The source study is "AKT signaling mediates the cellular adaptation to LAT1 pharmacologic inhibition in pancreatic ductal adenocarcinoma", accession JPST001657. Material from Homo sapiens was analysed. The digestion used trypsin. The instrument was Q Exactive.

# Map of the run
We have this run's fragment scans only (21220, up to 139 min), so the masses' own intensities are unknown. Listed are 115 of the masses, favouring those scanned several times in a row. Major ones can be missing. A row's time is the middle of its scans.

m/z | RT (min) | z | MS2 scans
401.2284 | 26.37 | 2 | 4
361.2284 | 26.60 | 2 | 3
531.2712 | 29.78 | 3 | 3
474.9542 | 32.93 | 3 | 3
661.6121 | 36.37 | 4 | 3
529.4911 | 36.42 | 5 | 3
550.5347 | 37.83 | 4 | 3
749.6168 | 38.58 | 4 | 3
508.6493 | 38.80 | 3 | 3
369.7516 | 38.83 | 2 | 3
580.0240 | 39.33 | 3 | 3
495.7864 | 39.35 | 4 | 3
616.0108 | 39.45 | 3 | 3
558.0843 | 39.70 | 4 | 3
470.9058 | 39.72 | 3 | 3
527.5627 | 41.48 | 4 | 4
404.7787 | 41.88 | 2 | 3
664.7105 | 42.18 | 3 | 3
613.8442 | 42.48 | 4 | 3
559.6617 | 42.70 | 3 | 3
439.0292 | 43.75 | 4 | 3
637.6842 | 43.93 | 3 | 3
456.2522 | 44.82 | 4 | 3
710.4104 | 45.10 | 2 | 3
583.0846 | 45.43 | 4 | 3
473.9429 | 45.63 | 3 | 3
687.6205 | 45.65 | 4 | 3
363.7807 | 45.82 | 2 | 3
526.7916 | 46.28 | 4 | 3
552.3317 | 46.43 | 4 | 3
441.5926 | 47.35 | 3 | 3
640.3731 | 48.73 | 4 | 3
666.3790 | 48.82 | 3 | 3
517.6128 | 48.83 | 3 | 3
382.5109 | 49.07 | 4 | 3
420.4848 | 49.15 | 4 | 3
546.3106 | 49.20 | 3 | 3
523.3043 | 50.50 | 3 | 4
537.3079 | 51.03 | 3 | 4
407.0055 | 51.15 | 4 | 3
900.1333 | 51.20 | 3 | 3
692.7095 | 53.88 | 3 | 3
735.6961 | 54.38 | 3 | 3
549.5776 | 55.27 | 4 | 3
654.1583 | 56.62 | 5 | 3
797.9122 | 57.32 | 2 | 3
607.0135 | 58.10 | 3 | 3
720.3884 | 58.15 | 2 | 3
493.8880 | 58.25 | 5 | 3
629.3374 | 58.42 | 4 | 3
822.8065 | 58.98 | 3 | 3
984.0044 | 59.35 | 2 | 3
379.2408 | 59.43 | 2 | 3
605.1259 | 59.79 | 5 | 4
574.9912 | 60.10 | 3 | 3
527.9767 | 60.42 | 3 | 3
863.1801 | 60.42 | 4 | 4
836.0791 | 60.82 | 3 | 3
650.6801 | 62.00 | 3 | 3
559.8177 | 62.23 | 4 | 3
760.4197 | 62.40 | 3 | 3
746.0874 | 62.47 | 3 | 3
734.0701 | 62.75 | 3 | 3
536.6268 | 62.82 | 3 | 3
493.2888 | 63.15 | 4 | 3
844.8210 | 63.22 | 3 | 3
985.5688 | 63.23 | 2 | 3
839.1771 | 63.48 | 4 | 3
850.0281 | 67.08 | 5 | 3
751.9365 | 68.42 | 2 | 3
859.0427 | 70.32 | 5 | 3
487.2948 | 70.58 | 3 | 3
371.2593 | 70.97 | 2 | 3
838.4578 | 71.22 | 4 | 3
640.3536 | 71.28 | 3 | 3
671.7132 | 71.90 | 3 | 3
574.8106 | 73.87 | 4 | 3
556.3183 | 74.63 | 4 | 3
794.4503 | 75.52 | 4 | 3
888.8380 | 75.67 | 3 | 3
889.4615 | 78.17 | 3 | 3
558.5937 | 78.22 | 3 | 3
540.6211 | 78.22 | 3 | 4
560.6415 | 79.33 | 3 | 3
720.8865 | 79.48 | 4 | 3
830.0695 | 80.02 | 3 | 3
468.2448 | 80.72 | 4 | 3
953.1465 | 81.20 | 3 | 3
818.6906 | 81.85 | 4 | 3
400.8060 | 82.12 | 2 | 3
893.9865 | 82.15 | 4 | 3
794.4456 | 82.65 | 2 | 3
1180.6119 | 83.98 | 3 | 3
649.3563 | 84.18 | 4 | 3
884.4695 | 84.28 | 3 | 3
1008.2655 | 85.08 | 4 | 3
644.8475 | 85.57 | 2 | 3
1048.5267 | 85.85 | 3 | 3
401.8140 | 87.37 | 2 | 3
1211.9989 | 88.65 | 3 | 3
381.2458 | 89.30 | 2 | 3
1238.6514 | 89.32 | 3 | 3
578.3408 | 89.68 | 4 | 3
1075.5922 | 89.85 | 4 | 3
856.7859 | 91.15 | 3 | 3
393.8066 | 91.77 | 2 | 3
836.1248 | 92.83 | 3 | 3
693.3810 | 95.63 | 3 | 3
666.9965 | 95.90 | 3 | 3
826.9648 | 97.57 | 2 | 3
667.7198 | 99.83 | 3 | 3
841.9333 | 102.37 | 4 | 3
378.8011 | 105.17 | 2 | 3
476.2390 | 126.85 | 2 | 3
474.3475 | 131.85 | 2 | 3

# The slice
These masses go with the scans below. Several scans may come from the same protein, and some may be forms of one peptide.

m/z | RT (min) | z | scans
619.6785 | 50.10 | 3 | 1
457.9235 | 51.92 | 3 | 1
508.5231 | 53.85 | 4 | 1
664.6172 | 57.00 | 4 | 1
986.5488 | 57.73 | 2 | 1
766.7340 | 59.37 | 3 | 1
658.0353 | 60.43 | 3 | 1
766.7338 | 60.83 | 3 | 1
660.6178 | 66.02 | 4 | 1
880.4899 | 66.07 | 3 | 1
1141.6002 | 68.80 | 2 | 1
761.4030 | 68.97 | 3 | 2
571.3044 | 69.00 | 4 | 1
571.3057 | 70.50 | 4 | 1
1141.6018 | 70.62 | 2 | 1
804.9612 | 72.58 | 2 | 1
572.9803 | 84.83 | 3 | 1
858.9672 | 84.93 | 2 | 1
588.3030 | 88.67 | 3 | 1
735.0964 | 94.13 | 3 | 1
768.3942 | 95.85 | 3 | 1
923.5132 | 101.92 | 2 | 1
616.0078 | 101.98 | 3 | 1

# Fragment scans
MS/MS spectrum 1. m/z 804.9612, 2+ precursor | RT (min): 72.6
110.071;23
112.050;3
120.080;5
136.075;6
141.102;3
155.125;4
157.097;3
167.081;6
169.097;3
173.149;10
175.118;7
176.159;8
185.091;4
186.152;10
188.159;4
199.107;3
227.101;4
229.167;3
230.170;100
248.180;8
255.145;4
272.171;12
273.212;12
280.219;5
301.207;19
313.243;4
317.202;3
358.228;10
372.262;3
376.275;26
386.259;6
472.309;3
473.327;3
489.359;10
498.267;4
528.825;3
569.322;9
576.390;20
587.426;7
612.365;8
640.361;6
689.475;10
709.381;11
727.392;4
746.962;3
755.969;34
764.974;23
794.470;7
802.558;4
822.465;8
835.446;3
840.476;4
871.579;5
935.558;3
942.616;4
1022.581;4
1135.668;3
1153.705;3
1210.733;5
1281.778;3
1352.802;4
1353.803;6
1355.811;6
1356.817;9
Ions assigned: tag ion 230.170 | a1 273.212 | b1 301.207 | b2 358.228 | y1 376.275 | y2 489.359 | b4 569.322 | y3 576.390 | a5 612.365 | b5 640.361 | y4 689.475 | b6-H3PO4 709.381 | prec-H3PO4²⁺ 755.969 | y5 802.558 | b7-H3PO4 822.465 | y6-H3PO4 871.579 | y7-H3PO4 942.616 | b9-H3PO4 1022.581 | b10-H3PO4 1135.668 | y9-H3PO4 1153.705 | y10-H3PO4 1210.733
Possible peptides:
* (+229.16)-AGPNAS(+79.97)IISLK(+229.16) (confidence 99%)

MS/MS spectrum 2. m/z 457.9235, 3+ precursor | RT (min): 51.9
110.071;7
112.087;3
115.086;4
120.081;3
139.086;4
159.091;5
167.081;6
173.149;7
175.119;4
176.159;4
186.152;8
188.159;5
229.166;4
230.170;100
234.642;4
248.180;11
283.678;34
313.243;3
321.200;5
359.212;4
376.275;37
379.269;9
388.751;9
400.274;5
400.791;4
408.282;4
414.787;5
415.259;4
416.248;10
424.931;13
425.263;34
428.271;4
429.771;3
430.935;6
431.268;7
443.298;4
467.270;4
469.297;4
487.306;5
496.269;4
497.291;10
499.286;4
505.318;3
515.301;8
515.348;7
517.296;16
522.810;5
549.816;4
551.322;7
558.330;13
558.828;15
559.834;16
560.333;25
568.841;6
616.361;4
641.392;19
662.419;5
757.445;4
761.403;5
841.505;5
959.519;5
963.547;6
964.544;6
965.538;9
Ions assigned: immonium R-NH3 112.087 | immonium W 159.091 | tag ion 230.170 | y1 376.275 | b1 416.248 | prec-H3PO4³⁺ 425.263 | y6-H3PO4²⁺ 429.771 | b2-H2O 499.286 | y2-NH3 515.348 | b2 517.296 | b3 616.361
Possible peptides:
* (+229.16)-WTVGS(+79.97)RK(+229.16) (confidence 95%)

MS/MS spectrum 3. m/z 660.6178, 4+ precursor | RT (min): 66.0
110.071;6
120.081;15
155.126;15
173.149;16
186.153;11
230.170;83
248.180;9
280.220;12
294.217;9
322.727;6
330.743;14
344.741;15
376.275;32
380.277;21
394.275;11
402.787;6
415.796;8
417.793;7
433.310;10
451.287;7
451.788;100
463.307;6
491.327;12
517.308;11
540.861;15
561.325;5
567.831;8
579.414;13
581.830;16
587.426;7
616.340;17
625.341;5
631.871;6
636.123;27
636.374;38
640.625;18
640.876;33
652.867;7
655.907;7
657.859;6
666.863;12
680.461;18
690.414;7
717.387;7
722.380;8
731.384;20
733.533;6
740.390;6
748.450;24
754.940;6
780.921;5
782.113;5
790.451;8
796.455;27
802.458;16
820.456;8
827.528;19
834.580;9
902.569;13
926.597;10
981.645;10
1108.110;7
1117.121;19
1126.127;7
Ions assigned: immonium F 120.081 | tag ion 230.170 | b1²⁺ 294.217 | b2²⁺ 344.741 | y1 376.275 | b3²⁺ 394.275 | y3²⁺ 417.793 | b4²⁺ 451.788 | y4²⁺ 491.327 | b5²⁺ 517.308 | y5²⁺ 540.861 | b6²⁺ 581.830 | b1 587.426 | b7-H3PO4²⁺ 616.340 | prec-H3PO4⁴⁺ 636.123 | prec-H3PO4⁴⁺ iso1 636.374 | y7²⁺ 655.907 | b8-H3PO4²⁺ 666.863 | y8-H3PO4²⁺ 690.414 | b9-H3PO4²⁺ 731.384 | y2 733.533 | y9-H3PO4²⁺ 754.940 | b10-H3PO4²⁺ 780.921 | y10-H3PO4²⁺ 820.456 | y3 834.580 | b4 902.569 | y4 981.645
Possible peptides:
* (+229.16)-K(+229.16)TVDMES(+79.97)TEVFTK(+229.16)K(+229.16) (confidence 90%)
* (+229.16)-K(+229.16)TVDMEST(+79.97)EVFTK(+229.16)K(+229.16) (confidence 5%)
The fragments leave the site open.

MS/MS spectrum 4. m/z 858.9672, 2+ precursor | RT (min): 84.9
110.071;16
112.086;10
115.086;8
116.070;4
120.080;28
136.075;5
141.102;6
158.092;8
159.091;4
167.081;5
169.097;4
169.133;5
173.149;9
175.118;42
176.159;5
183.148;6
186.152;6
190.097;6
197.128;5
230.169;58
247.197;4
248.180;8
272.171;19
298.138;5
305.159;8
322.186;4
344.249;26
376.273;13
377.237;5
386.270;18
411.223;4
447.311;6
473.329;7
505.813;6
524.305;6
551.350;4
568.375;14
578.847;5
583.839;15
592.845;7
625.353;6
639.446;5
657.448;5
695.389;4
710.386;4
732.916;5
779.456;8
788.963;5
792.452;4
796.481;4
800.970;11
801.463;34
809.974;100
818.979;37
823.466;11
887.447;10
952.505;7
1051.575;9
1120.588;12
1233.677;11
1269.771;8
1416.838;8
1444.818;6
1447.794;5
Ions assigned: immonium R-NH3 112.086 | immonium F 120.080 | y1-NH3 158.092 | y1 175.118 | tag ion 230.169 | y2-NH3 305.159 | y2 322.186 | b1 386.270 | b7-H3PO4²⁺ 505.813 | b3-H3PO4 568.375 | b9-H3PO4²⁺ 592.845 | y6 710.386 | b5-H3PO4 796.481 | prec-H3PO4²⁺ 809.974 | y7 823.466 | y8 952.505 | y9 1051.575 | y10-H3PO4 1120.588 | y11-H3PO4 1233.677
Possible peptides:
* (+229.16)-RLS(+79.97)VELTSSLFR (confidence 99%)

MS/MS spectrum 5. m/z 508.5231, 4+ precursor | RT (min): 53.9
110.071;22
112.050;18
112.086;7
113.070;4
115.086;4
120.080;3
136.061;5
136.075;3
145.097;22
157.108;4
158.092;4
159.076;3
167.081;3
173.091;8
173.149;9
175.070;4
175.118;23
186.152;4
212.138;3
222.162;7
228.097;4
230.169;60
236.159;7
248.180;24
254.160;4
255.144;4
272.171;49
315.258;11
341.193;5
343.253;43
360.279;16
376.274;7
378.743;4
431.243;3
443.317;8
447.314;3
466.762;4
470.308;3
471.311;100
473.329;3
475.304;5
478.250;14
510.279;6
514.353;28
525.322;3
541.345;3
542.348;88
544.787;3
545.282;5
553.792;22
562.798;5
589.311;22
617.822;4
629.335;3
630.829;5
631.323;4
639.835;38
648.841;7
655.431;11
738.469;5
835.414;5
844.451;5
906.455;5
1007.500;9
Ions assigned: immonium H 110.071 | immonium R-NH3 112.086 | int TA-CO 145.097 | y1-H2O 157.108 | y1-NH3 158.092 | int AS 159.076 | int TA 173.091 | int SS 175.070 | y1 175.118 | tag ion 230.169 | y2-H2O 254.160 | y2-NH3 255.144 | y2 272.171 | a1 315.258 | y3-H3PO4 341.193 | b1 343.253 | y7-H3PO4²⁺ 431.243 | a2 443.317 | y8-H3PO4²⁺ 466.762 | b2 471.311 | y4-H3PO4 478.250 | y9-H3PO4²⁺ 510.279 | a3 514.353 | b3-NH3 525.322 | b3 542.348 | y10-H3PO4²⁺ 553.792 | y11-H3PO4²⁺ 589.311 | y12-H3PO4²⁺ 639.835 | b4 655.431 | b5-H2O 738.469
Possible peptides:
* (+229.16)-LQAITASSANLRHS(+79.97)PR (confidence 99%)

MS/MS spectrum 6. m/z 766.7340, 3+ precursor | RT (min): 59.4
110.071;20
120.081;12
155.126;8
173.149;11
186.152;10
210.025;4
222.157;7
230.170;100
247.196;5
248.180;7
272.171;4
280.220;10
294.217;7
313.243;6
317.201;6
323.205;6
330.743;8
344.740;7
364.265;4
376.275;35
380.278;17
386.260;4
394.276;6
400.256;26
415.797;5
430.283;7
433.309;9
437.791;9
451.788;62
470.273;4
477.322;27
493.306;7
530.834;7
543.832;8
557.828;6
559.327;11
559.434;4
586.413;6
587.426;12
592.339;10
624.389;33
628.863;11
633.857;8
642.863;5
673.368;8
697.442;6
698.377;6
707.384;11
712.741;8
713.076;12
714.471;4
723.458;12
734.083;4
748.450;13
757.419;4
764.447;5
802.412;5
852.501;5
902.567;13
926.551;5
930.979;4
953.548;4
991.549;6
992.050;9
Relative to scan 3, the neutral mass is about 341.26 Da lighter. Recurring here: scan 3's b1, b1²⁺, b2²⁺, b3²⁺, b4, b4²⁺ and y1.
Ions assigned: immonium F 120.081 | tag ion 230.170 | b1²⁺ 294.217 | b2²⁺ 344.740 | y1 376.275 | b3²⁺ 394.276 | b4²⁺ 451.788 | y2 477.322 | a1 559.434 | b1 587.426 | y3 624.389 | y4 723.458 | y5 852.501 | b4 902.567 | y6 953.548
Possible peptides:
* (+229.16)-K(+229.16)TVDM(+15.99)ES(+79.97)TEVFTK(+229.16) (confidence 95%)
* (+229.16)-K(+229.16)TVDM(+15.99)EST(+79.97)EVFTK(+229.16) (confidence 5%)
The fragments leave the site open.

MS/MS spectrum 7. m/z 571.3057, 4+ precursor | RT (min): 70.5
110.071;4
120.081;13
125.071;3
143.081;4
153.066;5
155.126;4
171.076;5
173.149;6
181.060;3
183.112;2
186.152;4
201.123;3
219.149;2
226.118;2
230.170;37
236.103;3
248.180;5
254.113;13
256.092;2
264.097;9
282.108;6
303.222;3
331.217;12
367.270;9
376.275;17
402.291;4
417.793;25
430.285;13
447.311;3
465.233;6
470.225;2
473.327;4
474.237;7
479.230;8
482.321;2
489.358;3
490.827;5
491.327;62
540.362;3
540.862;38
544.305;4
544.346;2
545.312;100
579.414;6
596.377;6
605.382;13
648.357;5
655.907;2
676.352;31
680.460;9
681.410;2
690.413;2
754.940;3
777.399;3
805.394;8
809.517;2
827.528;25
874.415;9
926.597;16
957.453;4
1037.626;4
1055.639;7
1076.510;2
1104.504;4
Relative to scan 3, this peptide measures about 357.25 Da lighter. Recurring here: scan 3's y1, y3²⁺, y4²⁺, y5²⁺ and y7²⁺. Moved by the same mass: scan 3's b4 to 545.312 (b3 here).
Ions assigned: immonium F 120.081 | tag ion 230.170 | a1 303.222 | b1 331.217 | y2²⁺ 367.270 | y1 376.275 | a2 402.291 | y3²⁺ 417.793 | b2 430.285 | y4-H2O²⁺ 482.321 | y4²⁺ 491.327 | y5²⁺ 540.862 | b3 545.312 | y6-H2O²⁺ 596.377 | y6²⁺ 605.382 | a4 648.357 | y7²⁺ 655.907 | b4 676.352 | y8-H3PO4²⁺ 690.413 | y9-H3PO4²⁺ 754.940 | a5 777.399 | b5 805.394 | b6-H3PO4 874.415 | b8-H3PO4 1104.504
Possible peptides:
* (+229.16)-TVDMES(+79.97)TEVFTK(+229.16)K(+229.16) (confidence 95%)

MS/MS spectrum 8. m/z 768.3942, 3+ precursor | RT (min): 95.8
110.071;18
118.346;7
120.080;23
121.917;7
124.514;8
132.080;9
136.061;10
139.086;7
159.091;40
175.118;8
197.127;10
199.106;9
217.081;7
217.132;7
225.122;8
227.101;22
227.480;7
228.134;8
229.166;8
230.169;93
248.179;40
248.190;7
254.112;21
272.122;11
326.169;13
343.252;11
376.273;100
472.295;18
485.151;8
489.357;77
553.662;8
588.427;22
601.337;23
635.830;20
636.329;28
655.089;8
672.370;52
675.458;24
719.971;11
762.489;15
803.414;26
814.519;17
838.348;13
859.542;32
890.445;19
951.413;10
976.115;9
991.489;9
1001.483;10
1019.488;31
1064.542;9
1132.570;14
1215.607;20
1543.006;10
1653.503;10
Ions assigned: int SE 217.081 | tag ion 230.169 | int PSS-H2O 254.112 | int PSS 272.122 | b1 343.252 | y1 376.273 | b2 472.295 | y2 489.357 | y3 588.427 | b3 601.337 | b4 672.370 | y4 675.458 | y5 762.489 | b5 803.414 | y6 859.542 | b6 890.445 | a7 991.489 | b7-H2O 1001.483 | b7 1019.488 | b8 1132.570 | b9-H3PO4 1215.607
Possible peptides:
* (+229.16)-LEEAMSELT(+79.97)MPSSVLK(+229.16) (confidence 99%)

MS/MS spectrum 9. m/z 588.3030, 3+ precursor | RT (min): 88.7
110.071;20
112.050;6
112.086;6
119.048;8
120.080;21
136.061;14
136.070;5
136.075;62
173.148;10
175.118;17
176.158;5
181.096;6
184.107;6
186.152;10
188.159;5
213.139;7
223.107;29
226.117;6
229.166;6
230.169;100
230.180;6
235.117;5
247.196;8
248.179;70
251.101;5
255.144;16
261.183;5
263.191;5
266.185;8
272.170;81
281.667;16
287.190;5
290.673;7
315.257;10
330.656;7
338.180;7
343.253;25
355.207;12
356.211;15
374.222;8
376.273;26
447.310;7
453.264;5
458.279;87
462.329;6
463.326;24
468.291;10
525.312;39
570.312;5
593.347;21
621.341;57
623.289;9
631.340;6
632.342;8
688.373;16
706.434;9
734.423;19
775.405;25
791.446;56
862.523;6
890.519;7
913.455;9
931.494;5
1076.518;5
Ions assigned: immonium R-NH3 112.086 | immonium Y 136.075 | y1 175.118 | int SY-CO 223.107 | tag ion 230.169 | int SY 251.101 | y2-NH3 255.144 | y2 272.170 | a1 315.257 | b1 343.253 | y3-H3PO4 355.207 | b2 458.279 | y4-H3PO4 468.291 | y5-H3PO4 525.312 | a3 593.347 | b3 621.341 | y5 623.289 | y6-H3PO4 688.373 | a4 706.434 | b4 734.423 | y7-H3PO4 775.405 | b5 791.446 | a6 862.523 | b6 890.519 | y9-H3PO4 931.494
Possible peptides:
* (+229.16)-LDYLGVSYGLT(+79.97)PR (confidence 99%)

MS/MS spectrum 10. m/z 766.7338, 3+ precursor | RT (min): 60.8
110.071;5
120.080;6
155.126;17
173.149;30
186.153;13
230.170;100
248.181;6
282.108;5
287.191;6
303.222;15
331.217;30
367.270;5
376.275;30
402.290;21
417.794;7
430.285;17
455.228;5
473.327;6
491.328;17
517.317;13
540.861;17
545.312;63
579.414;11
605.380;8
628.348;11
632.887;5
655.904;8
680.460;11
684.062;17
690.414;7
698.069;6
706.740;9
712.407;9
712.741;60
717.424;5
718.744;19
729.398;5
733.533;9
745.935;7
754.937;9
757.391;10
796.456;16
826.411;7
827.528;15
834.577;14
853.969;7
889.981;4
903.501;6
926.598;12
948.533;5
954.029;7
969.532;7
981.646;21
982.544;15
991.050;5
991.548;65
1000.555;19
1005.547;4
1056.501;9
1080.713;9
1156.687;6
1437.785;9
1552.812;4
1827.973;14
Relative to scan 7, this peptide measures about 15.99 Da heavier. The peaks in common include scan 7's b3, y1, y2²⁺, y3²⁺, y4²⁺, y5²⁺, y6²⁺ and y7²⁺.
Ions assigned: immonium F 120.080 | tag ion 230.170 | a1 303.222 | b1 331.217 | y2²⁺ 367.270 | y1 376.275 | a2 402.290 | y3²⁺ 417.794 | b2 430.285 | y4²⁺ 491.328 | a3 517.317 | y5²⁺ 540.861 | b3 545.312 | y6²⁺ 605.380 | b4-CH4SO 628.348 | y7²⁺ 655.904 | y8-H3PO4²⁺ 690.414 | y2 733.533 | y9-H3PO4²⁺ 754.937 | b5-CH4SO 757.391 | y3 834.577 | y4 981.646 | y5 1080.713
Possible peptides:
* (+229.16)-TVDM(+15.99)ES(+79.97)TEVFTK(+229.16)K(+229.16) (confidence 95%)
* (+229.16)-TVDM(+15.99)EST(+79.97)EVFTK(+229.16)K(+229.16) (confidence 5%)
The fragments leave the site open.

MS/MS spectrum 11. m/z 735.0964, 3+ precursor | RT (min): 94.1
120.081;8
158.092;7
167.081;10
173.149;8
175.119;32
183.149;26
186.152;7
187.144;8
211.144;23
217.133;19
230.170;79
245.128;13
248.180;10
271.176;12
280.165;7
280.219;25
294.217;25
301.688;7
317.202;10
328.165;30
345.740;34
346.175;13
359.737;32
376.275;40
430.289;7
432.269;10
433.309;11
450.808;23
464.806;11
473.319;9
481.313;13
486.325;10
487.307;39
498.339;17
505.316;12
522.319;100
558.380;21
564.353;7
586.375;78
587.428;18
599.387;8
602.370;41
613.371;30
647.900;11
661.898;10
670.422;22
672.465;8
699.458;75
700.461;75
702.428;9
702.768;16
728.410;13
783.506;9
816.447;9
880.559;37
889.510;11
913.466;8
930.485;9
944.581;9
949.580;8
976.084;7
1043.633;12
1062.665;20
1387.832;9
Ions assigned: y1-NH3 158.092 | y1 175.119 | tag ion 230.170 | y2-NH3 271.176 | b1²⁺ 294.217 | b2²⁺ 359.737 | y8-NH3²⁺ 432.269 | b4²⁺ 464.806 | y4-NH3 481.313 | y4 498.339 | b5²⁺ 522.319 | b1 587.428 | y5 599.387 | b7-H3PO4²⁺ 613.371 | b8-H3PO4²⁺ 661.898 | y6 670.422 | b2-H2O 700.461 | prec-H3PO4³⁺ 702.428 | prec-H3PO4³⁺ iso1 702.768 | y7 783.506 | y8 880.559 | y9-H3PO4 949.580 | b5 1043.633 | y10-H3PO4 1062.665 | y13-H3PO4 1387.832
Possible peptides:
* (+229.16)-K(+229.16)MPLDLS(+79.97)PLATPIIR (confidence 99%)

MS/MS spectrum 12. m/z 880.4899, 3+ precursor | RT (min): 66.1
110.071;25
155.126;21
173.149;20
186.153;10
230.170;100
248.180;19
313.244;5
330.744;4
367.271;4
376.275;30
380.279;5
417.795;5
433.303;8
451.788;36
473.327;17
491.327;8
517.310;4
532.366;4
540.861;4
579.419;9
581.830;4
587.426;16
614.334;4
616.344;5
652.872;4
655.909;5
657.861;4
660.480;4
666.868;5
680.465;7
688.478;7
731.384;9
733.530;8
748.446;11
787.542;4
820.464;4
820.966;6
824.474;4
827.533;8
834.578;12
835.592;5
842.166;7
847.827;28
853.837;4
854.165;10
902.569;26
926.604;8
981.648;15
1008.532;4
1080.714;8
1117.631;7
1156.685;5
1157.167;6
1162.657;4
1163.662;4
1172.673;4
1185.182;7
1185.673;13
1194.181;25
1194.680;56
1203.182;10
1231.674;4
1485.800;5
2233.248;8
The same neutral mass as scan 3, in a different charge state and at about the same time. The peaks in common include scan 3's y1, y2, y3, y3²⁺, y4, y4²⁺, y5²⁺ and y7²⁺.
Ions assigned: tag ion 230.170 | y2²⁺ 367.271 | y1 376.275 | y3²⁺ 417.795 | b4²⁺ 451.788 | y4²⁺ 491.327 | b5²⁺ 517.310 | y5²⁺ 540.861 | b6²⁺ 581.830 | b1 587.426 | b7-H3PO4²⁺ 616.344 | y7²⁺ 655.909 | a2 660.480 | b8-H3PO4²⁺ 666.868 | b2 688.478 | b9-H3PO4²⁺ 731.384 | y2 733.530 | b3 787.542 | y10-H3PO4²⁺ 820.464 | y10-H3PO4²⁺ iso1 820.966 | y3 834.578 | prec-H3PO4³⁺ 847.827 | b4 902.569 | y4 981.648 | y5 1080.714 | b6 1162.657 | b6 iso1 1163.662 | b7-H3PO4 1231.674
Possible peptides:
* (+229.16)-K(+229.16)TVDMES(+79.97)TEVFTK(+229.16)K(+229.16) (confidence 98%)

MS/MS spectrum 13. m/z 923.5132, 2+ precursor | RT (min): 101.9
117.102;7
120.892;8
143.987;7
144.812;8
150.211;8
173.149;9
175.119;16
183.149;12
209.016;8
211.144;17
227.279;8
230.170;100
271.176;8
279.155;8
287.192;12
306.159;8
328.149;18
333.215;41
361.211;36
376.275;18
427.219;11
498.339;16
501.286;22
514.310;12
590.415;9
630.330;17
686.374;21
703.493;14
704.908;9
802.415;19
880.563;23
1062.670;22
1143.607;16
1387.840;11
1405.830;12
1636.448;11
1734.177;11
Compared with scan 11, this peptide measures about 357.26 Da lighter. Shared peaks include that scan's y1, y4 and y8. Shifted by that mass: that scan's b5 to 686.374 (b4 here).
Ions assigned: y1 175.119 | tag ion 230.170 | y2-NH3 271.176 | a1 333.215 | b1 361.211 | y4 498.339 | b4 686.374 | y8 880.563 | y10-H3PO4 1062.670 | y10-NH3 1143.607 | y13-H3PO4 1387.840
Possible peptides:
* (+229.16)-MPLDLS(+79.97)PLATPIIR (confidence 90%)

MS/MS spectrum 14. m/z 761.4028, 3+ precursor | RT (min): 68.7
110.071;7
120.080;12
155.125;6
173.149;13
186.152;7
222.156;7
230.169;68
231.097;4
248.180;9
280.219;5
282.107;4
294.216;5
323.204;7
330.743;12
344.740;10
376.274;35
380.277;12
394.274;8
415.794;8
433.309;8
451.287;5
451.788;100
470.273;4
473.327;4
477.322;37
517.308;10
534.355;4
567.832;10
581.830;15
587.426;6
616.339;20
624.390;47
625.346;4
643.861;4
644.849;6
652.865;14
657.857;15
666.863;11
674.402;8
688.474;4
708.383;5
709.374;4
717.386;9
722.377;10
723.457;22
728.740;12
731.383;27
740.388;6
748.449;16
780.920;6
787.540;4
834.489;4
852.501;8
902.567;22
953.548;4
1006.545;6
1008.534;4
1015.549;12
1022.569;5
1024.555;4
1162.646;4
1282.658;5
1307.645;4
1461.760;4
Relative to scan 6, the neutral mass is about 15.99 Da lighter. Shared peaks include that scan's b4, b4²⁺, y1, y2, y3, y4, y5 and y6.
Ions assigned: immonium F 120.080 | tag ion 230.169 | int TE 231.097 | b1²⁺ 294.216 | b2²⁺ 344.740 | y1 376.274 | b3²⁺ 394.274 | b4²⁺ 451.788 | y2 477.322 | b5²⁺ 517.308 | b6²⁺ 581.830 | b1 587.426 | b7-H3PO4²⁺ 616.339 | y3 624.390 | b8-H3PO4²⁺ 666.863 | b2 688.474 | y4 723.457 | prec-H3PO4³⁺ 728.740 | b9-H3PO4²⁺ 731.383 | b10-H3PO4²⁺ 780.920 | b3 787.540 | y5-H2O 834.489 | y5 852.501 | b4 902.567 | y6 953.548 | y7-H3PO4 1022.569 | b6 1162.646 | y9-H3PO4 1282.658 | b9-H3PO4 1461.760
Possible peptides:
* (+229.16)-K(+229.16)TVDMES(+79.97)TEVFTK(+229.16) (confidence 95%)

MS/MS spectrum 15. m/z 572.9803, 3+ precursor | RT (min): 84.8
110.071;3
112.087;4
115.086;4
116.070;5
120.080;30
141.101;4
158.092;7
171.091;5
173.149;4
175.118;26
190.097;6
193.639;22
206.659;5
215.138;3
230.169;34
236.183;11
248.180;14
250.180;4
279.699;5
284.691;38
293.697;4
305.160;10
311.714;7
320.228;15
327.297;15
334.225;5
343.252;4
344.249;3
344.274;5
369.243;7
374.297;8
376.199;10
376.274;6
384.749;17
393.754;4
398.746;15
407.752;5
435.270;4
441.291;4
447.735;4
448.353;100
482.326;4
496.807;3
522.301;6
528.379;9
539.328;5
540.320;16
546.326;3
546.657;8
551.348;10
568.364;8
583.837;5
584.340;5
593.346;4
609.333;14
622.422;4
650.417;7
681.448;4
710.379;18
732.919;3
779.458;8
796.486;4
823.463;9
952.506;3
Same neutral mass as scan 4, in a different charge state and at about the same time. Shared peaks include that scan's y1, y6, y7 and y8.
Ions assigned: immonium R-NH3 112.087 | immonium F 120.080 | y1-NH3 158.092 | y1 175.118 | b1²⁺ 193.639 | tag ion 230.169 | b2²⁺ 250.180 | b3-H3PO4²⁺ 284.691 | y2-NH3 305.160 | b4-H3PO4²⁺ 334.225 | b5-H3PO4²⁺ 398.746 | y3 435.270 | b5²⁺ 447.735 | b2-NH3 482.326 | y4 522.301 | prec-H3PO4³⁺ 540.320 | y5 609.333 | y6 710.379 | b5-H3PO4 796.486 | y7 823.463 | y8 952.506
Possible peptides:
* (+229.16)-RLS(+79.97)VELTSSLFR (confidence 99%)

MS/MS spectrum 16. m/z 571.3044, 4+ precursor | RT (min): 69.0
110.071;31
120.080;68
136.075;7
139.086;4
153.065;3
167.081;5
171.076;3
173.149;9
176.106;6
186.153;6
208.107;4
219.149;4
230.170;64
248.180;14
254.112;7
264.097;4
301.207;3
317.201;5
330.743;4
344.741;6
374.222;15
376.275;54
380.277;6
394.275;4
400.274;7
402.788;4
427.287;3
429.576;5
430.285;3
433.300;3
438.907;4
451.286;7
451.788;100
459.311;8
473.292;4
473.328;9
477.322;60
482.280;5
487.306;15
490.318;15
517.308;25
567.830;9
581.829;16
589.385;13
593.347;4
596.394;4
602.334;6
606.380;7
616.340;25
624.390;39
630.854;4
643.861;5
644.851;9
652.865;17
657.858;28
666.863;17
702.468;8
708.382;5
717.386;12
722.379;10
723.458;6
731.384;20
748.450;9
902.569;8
The same neutral mass as scan 14, at another charge and at about the same time. Recurring here: scan 14's b4, b4²⁺, b5²⁺, b6²⁺, y1, y2, y3 and y4.
Ions assigned: immonium F 120.080 | tag ion 230.170 | b2²⁺ 344.741 | y1 376.275 | b3²⁺ 394.275 | b4²⁺ 451.788 | y2-H2O 459.311 | y2 477.322 | b5²⁺ 517.308 | b6²⁺ 581.829 | y3-H2O 606.380 | b7-H3PO4²⁺ 616.340 | y3 624.390 | b8-H3PO4²⁺ 666.863 | y4 723.458 | b9-H3PO4²⁺ 731.384 | b4 902.569
Possible peptides:
* (+229.16)-K(+229.16)TVDMES(+79.97)TEVFTK(+229.16) (confidence 90%)
* (+229.16)-K(+229.16)TVDMEST(+79.97)EVFTK(+229.16) (confidence 5%)
The fragments leave the site open.

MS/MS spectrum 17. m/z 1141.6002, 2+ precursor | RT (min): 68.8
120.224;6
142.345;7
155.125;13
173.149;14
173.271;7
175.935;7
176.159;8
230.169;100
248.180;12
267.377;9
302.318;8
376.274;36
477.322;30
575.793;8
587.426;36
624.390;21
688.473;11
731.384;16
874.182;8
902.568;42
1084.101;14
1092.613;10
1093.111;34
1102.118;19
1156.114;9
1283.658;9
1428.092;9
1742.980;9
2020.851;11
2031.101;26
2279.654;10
The same neutral mass as scan 14, at another charge and at about the same time. Recurring here: that scan's b1, b2, b4, y1, y2 and y3.
Ions assigned: tag ion 230.169 | y1 376.274 | y2 477.322 | b1 587.426 | y3 624.390 | b2 688.473 | b9-H3PO4²⁺ 731.384 | b4 902.568 | prec-H3PO4²⁺ 1092.613
Possible peptides:
* (+229.16)-K(+229.16)TVDMES(+79.97)TEVFTK(+229.16) (confidence 55%)
* (+229.16)-K(+229.16)TVDMEST(+79.97)EVFTK(+229.16) (confidence 40%)
The fragments leave the site open.

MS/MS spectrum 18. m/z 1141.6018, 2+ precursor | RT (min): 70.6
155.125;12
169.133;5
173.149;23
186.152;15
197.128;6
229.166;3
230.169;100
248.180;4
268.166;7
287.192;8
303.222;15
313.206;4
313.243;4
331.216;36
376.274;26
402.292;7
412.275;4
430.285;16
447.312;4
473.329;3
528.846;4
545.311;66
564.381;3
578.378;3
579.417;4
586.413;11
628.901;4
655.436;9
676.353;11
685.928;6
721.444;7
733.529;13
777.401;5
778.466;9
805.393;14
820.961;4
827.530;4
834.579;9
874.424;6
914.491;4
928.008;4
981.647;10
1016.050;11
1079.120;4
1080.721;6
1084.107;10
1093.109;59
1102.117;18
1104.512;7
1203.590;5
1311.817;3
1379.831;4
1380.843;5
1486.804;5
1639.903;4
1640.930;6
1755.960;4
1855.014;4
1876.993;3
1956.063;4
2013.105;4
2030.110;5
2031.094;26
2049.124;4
Same neutral mass as scan 7, in a different charge state and at about the same time. Shared peaks include that scan's b1, b2, b3, b4, b5 and y1.
Ions assigned: tag ion 230.169 | a1 303.222 | b1 331.216 | y1 376.274 | a2 402.292 | b2-H2O 412.275 | b2 430.285 | b3 545.311 | b4 676.353 | y2 733.529 | a5 777.401 | b5 805.393 | y3 834.579 | y4 981.647 | y5 1080.721 | b8-H3PO4 1104.512 | y8-H3PO4 1379.831 | y8-H3PO4 iso1 1380.843 | y10-H3PO4 1639.903
Possible peptides:
* (+229.16)-TVDMES(+79.97)TEVFTK(+229.16)K(+229.16) (confidence 70%)
* (+229.16)-TVDMEST(+79.97)EVFTK(+229.16)K(+229.16) (confidence 25%)
The fragments leave the site open.

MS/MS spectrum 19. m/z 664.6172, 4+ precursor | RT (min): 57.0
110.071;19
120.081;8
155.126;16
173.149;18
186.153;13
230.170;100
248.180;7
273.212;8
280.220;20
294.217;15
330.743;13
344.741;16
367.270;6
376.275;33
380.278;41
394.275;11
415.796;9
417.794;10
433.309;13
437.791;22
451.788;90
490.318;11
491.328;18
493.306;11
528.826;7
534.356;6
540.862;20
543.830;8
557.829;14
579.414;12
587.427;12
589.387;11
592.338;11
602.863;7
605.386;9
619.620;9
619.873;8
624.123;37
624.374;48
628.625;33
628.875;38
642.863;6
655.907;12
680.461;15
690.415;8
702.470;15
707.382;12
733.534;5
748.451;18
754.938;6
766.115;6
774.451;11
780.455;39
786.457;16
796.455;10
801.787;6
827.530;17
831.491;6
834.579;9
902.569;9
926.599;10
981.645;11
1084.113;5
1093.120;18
Against scan 12, this peptide measures about 15.99 Da heavier. The peaks in common include scan 12's y2, y2²⁺, y3, y3²⁺, y4, y4²⁺, y5²⁺ and y7²⁺.
Ions assigned: immonium F 120.081 | tag ion 230.170 | b1²⁺ 294.217 | b2²⁺ 344.741 | y2²⁺ 367.270 | y1 376.275 | b3²⁺ 394.275 | y3²⁺ 417.794 | b4²⁺ 451.788 | y4²⁺ 491.328 | y5²⁺ 540.862 | b1 587.427 | y6²⁺ 605.386 | y7²⁺ 655.907 | y8-H3PO4²⁺ 690.415 | y2 733.534 | y9-H3PO4²⁺ 754.938 | y3 834.579 | b4 902.569 | y4 981.645
Possible peptides:
* (+229.16)-K(+229.16)TVDM(+15.99)ES(+79.97)TEVFTK(+229.16)K(+229.16) (confidence 85%)
* (+229.16)-K(+229.16)TVDM(+15.99)EST(+79.97)EVFTK(+229.16)K(+229.16) (confidence 10%)
The fragments leave the site open.

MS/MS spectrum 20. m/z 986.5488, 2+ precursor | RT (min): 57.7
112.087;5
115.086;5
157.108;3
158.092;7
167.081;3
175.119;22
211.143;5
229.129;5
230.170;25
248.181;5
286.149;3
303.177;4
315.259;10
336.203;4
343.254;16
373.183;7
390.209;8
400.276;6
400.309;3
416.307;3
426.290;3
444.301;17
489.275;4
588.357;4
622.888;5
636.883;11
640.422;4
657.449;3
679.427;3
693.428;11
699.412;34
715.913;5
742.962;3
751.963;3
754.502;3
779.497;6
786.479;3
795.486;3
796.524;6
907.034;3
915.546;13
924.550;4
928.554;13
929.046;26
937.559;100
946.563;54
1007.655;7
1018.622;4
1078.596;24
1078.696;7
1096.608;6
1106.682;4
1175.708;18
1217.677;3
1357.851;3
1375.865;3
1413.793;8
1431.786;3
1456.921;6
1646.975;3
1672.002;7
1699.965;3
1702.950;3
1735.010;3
Ions assigned: immonium R-NH3 112.087 | y1-H2O 157.108 | y1-NH3 158.092 | y1 175.119 | int PI 211.143 | y2-NH3 229.129 | tag ion 230.170 | y3-NH3 286.149 | y3 303.177 | a1 315.259 | b1 343.254 | y4-NH3 373.183 | y4 390.209 | a2 416.307 | b2-H2O 426.290 | b2 444.301 | y5 489.275 | b10-H3PO4²⁺ 588.357 | b11-H3PO4²⁺ 636.883 | b4 640.422 | b12-H3PO4²⁺ 693.428 | y7 699.412 | y15-H3PO4²⁺ 715.913 | b13-H3PO4²⁺ 742.962 | b5-NH3 779.497 | b14-H3PO4²⁺ 786.479 | b5 796.524 | prec-H3PO4²⁺ 937.559 | b8-NH3 1018.622 | y12-H3PO4 1078.596 | a9 1078.696 | b9 1106.682 | b10-H3PO4 1175.708
Possible peptides:
* (+229.16)-LTPVRPAAAS(+79.97)PIVSGAR (confidence 99%)

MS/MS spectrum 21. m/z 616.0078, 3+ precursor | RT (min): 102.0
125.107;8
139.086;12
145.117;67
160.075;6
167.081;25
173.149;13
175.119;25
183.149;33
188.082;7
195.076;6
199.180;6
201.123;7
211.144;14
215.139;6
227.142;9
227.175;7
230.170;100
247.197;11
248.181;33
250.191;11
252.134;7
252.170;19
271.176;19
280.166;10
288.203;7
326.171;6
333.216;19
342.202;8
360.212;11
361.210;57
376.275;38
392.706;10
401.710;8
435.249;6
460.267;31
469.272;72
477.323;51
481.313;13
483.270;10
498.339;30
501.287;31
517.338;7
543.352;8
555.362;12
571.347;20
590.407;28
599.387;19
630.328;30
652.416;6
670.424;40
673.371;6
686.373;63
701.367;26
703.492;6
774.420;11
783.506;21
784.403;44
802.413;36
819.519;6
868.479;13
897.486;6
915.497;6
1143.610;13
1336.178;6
Same neutral mass as scan 13, at another charge and at about the same time. Recurring here: scan 13's b1, b4, y1 and y4.
Ions assigned: y1 175.119 | tag ion 230.170 | y2-NH3 271.176 | y2 288.203 | int PLD 326.171 | a1 333.216 | int LDL 342.202 | b1 361.210 | y4-NH3 481.313 | y4 498.339 | a3 543.352 | b3 571.347 | y5 599.387 | y6-H2O 652.416 | y6 670.424 | b4 686.373 | y7 783.506 | b6-H3PO4 868.479 | y10-NH3 1143.610
Possible peptides:
* (+229.16)-MPLDLS(+79.97)PLATPIIR (confidence 99%)
Probable co-eluting peptide: (+229.16)-GVDEATIIDILTK(+229.16)/3 at m/z 616.04, with y1 376.275 | y2 477.323 | b3 501.287 | y3 590.407 | b4 630.328 | b5 701.367 | y4 703.492 | b6 802.413 | b7 915.497

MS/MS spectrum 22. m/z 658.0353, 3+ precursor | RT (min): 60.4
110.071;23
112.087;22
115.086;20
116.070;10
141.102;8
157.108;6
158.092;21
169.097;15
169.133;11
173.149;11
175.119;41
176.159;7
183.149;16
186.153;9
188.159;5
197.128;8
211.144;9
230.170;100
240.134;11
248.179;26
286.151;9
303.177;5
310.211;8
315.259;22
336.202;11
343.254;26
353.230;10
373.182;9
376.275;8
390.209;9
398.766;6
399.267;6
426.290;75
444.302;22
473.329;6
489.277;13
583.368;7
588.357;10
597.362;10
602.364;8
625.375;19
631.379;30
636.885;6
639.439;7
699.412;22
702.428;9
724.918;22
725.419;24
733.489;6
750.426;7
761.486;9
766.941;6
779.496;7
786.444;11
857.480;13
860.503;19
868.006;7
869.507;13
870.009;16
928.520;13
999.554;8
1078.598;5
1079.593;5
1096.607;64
Same neutral mass as scan 20, in a different charge state, but 3 min later. A modification may sit on another residue here, which would move the fragments between the two sites. The peaks in common include scan 20's b1, y1, y3, y4, y5 and y7.
Ions assigned: immonium R-NH3 112.087 | int PA-CO 141.102 | y1-H2O 157.108 | y1-NH3 158.092 | int PA 169.097 | int PV-CO 169.133 | y1 175.119 | int PI-CO 183.149 | int PV 197.128 | int PI 211.144 | tag ion 230.170 | int PAA 240.134 | y3-NH3 286.151 | y3 303.177 | int PIV 310.211 | a1 315.259 | b1 343.254 | int PVR 353.230 | y4-NH3 373.182 | y4 390.209 | b2-H3PO4 426.290 | y5 489.277 | b10-H3PO4²⁺ 588.357 | y6 602.364 | prec-H3PO4³⁺ 625.375 | b11-H3PO4²⁺ 636.885 | y7 699.412 | y15²⁺ 724.918 | y15²⁺ iso1 725.419 | y8 786.444 | y9 857.480 | y10 928.520 | y11 999.554 | y12-H2O 1078.598 | y12-H2O iso1 1079.593 | y12 1096.607
Possible peptides:
* (+229.16)-LT(+79.97)PVRPAAASPIVSGAR (confidence 99%)

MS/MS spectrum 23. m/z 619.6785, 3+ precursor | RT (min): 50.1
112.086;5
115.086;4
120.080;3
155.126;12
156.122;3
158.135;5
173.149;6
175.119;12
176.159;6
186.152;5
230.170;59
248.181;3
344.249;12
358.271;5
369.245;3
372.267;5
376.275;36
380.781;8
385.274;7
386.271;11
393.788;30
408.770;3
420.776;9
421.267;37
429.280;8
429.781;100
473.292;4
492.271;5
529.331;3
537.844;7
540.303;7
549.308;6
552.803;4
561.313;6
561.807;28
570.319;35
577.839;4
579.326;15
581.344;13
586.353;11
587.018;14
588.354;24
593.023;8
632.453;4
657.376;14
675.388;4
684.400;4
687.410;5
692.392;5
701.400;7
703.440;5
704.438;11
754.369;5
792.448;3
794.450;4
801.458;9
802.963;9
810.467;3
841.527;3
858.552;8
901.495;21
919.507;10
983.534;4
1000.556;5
Ions assigned: immonium R-NH3 112.086 | immonium F 120.080 | tag ion 230.170 | b2²⁺ 372.267 | y1 376.275 | b1 386.271 | b3-H2O²⁺ 420.776 | b3-NH3²⁺ 421.267 | b3²⁺ 429.781 | y2-H2O 473.292 | b6-H3PO4²⁺ 586.353 | prec-H3PO4³⁺ 587.018 | y3 588.354 | y4-H3PO4 657.376 | b8-H3PO4²⁺ 692.392 | b3-NH3 841.527 | b3 858.552 | y6-H3PO4 901.495
Possible peptides:
* (+229.16)-RK(+229.16)DPFS(+79.97)PDK(+229.16) (confidence 99%)

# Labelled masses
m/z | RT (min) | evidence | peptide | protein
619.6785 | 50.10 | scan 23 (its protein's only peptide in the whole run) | (+229.16)-RK(+229.16)DPFS(+79.97)PDK(+229.16) | BRMS1L (rests on one peptide)
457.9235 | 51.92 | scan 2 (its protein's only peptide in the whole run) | (+229.16)-WTVGS(+79.97)RK(+229.16) | PHF19 (rests on one peptide)
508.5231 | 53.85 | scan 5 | (+229.16)-LQAITASSANLRHS(+79.97)PR | KDM2A
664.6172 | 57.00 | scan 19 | (+229.16)-K(+229.16)TVDM(+15.99)ES(+79.97)TEVFTK(+229.16)K(+229.16) (site uncertain) | CSN1S2 of Bos taurus, a contaminant
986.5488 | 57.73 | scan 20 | (+229.16)-LTPVRPAAAS(+79.97)PIVSGAR | KDM2A
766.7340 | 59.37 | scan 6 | (+229.16)-K(+229.16)TVDM(+15.99)ES(+79.97)TEVFTK(+229.16) (site uncertain) | CSN1S2 of Bos taurus, a contaminant
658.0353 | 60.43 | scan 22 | (+229.16)-LT(+79.97)PVRPAAASPIVSGAR | KDM2A
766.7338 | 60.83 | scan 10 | (+229.16)-TVDM(+15.99)ES(+79.97)TEVFTK(+229.16)K(+229.16) (site uncertain) | CSN1S2 of Bos taurus, a contaminant
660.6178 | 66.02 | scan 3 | (+229.16)-K(+229.16)TVDMES(+79.97)TEVFTK(+229.16)K(+229.16) (site uncertain) | CSN1S2 of Bos taurus, a contaminant
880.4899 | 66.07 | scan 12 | (+229.16)-K(+229.16)TVDMES(+79.97)TEVFTK(+229.16)K(+229.16) | CSN1S2 of Bos taurus, a contaminant
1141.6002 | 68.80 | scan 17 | (+229.16)-K(+229.16)TVDMES(+79.97)TEVFTK(+229.16) (site uncertain) | CSN1S2 of Bos taurus, a contaminant
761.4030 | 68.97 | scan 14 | (+229.16)-K(+229.16)TVDMES(+79.97)TEVFTK(+229.16) | CSN1S2 of Bos taurus, a contaminant
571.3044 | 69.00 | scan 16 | (+229.16)-K(+229.16)TVDMES(+79.97)TEVFTK(+229.16) (site uncertain) | CSN1S2 of Bos taurus, a contaminant
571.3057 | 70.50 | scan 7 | (+229.16)-TVDMES(+79.97)TEVFTK(+229.16)K(+229.16) | CSN1S2 of Bos taurus, a contaminant
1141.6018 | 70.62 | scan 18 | (+229.16)-TVDMES(+79.97)TEVFTK(+229.16)K(+229.16) (site uncertain) | CSN1S2 of Bos taurus, a contaminant
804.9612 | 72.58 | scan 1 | (+229.16)-AGPNAS(+79.97)IISLK(+229.16) | NAT10
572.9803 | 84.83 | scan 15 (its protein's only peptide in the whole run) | (+229.16)-RLS(+79.97)VELTSSLFR | CTNNB1 (rests on one peptide)
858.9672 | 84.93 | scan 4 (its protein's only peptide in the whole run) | (+229.16)-RLS(+79.97)VELTSSLFR | CTNNB1 (rests on one peptide)
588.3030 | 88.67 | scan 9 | (+229.16)-LDYLGVSYGLT(+79.97)PR | NAT10
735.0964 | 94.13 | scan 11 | (+229.16)-K(+229.16)MPLDLS(+79.97)PLATPIIR | ATF2
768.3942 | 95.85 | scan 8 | (+229.16)-LEEAMSELT(+79.97)MPSSVLK(+229.16) | TTC7A
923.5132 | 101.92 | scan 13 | (+229.16)-MPLDLS(+79.97)PLATPIIR | ATF2
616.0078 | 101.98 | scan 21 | (+229.16)-MPLDLS(+79.97)PLATPIIR | ATF2

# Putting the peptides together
- Scans 1 and 9: 2 peptides of RNA cytidine acetyltransferase (NAT10, Q9H0A0). These scans cover residues 706-718 and 979-989 of its 1025 residues.
- Scans 3, 6, 7, 10, 12, 14, 16, 17, 18 and 19: 3 peptides of Alpha-S2-casein (CSN1S2, P02663, Bos taurus), a common contaminant. These scans cover residues 152-165 of its 222 residues.
- Scans 5, 20 and 22: 2 peptides of Lysine-specific demethylase 2A (KDM2A, Q9Y2K7). These scans cover residues 549-565 and 819-834 of its 1162 residues.
- Scans 11, 13 and 21: 2 peptides of Cyclic AMP-dependent transcription factor ATF-2 (ATF2, P15336). These scans cover residues 106-120 of its 505 residues.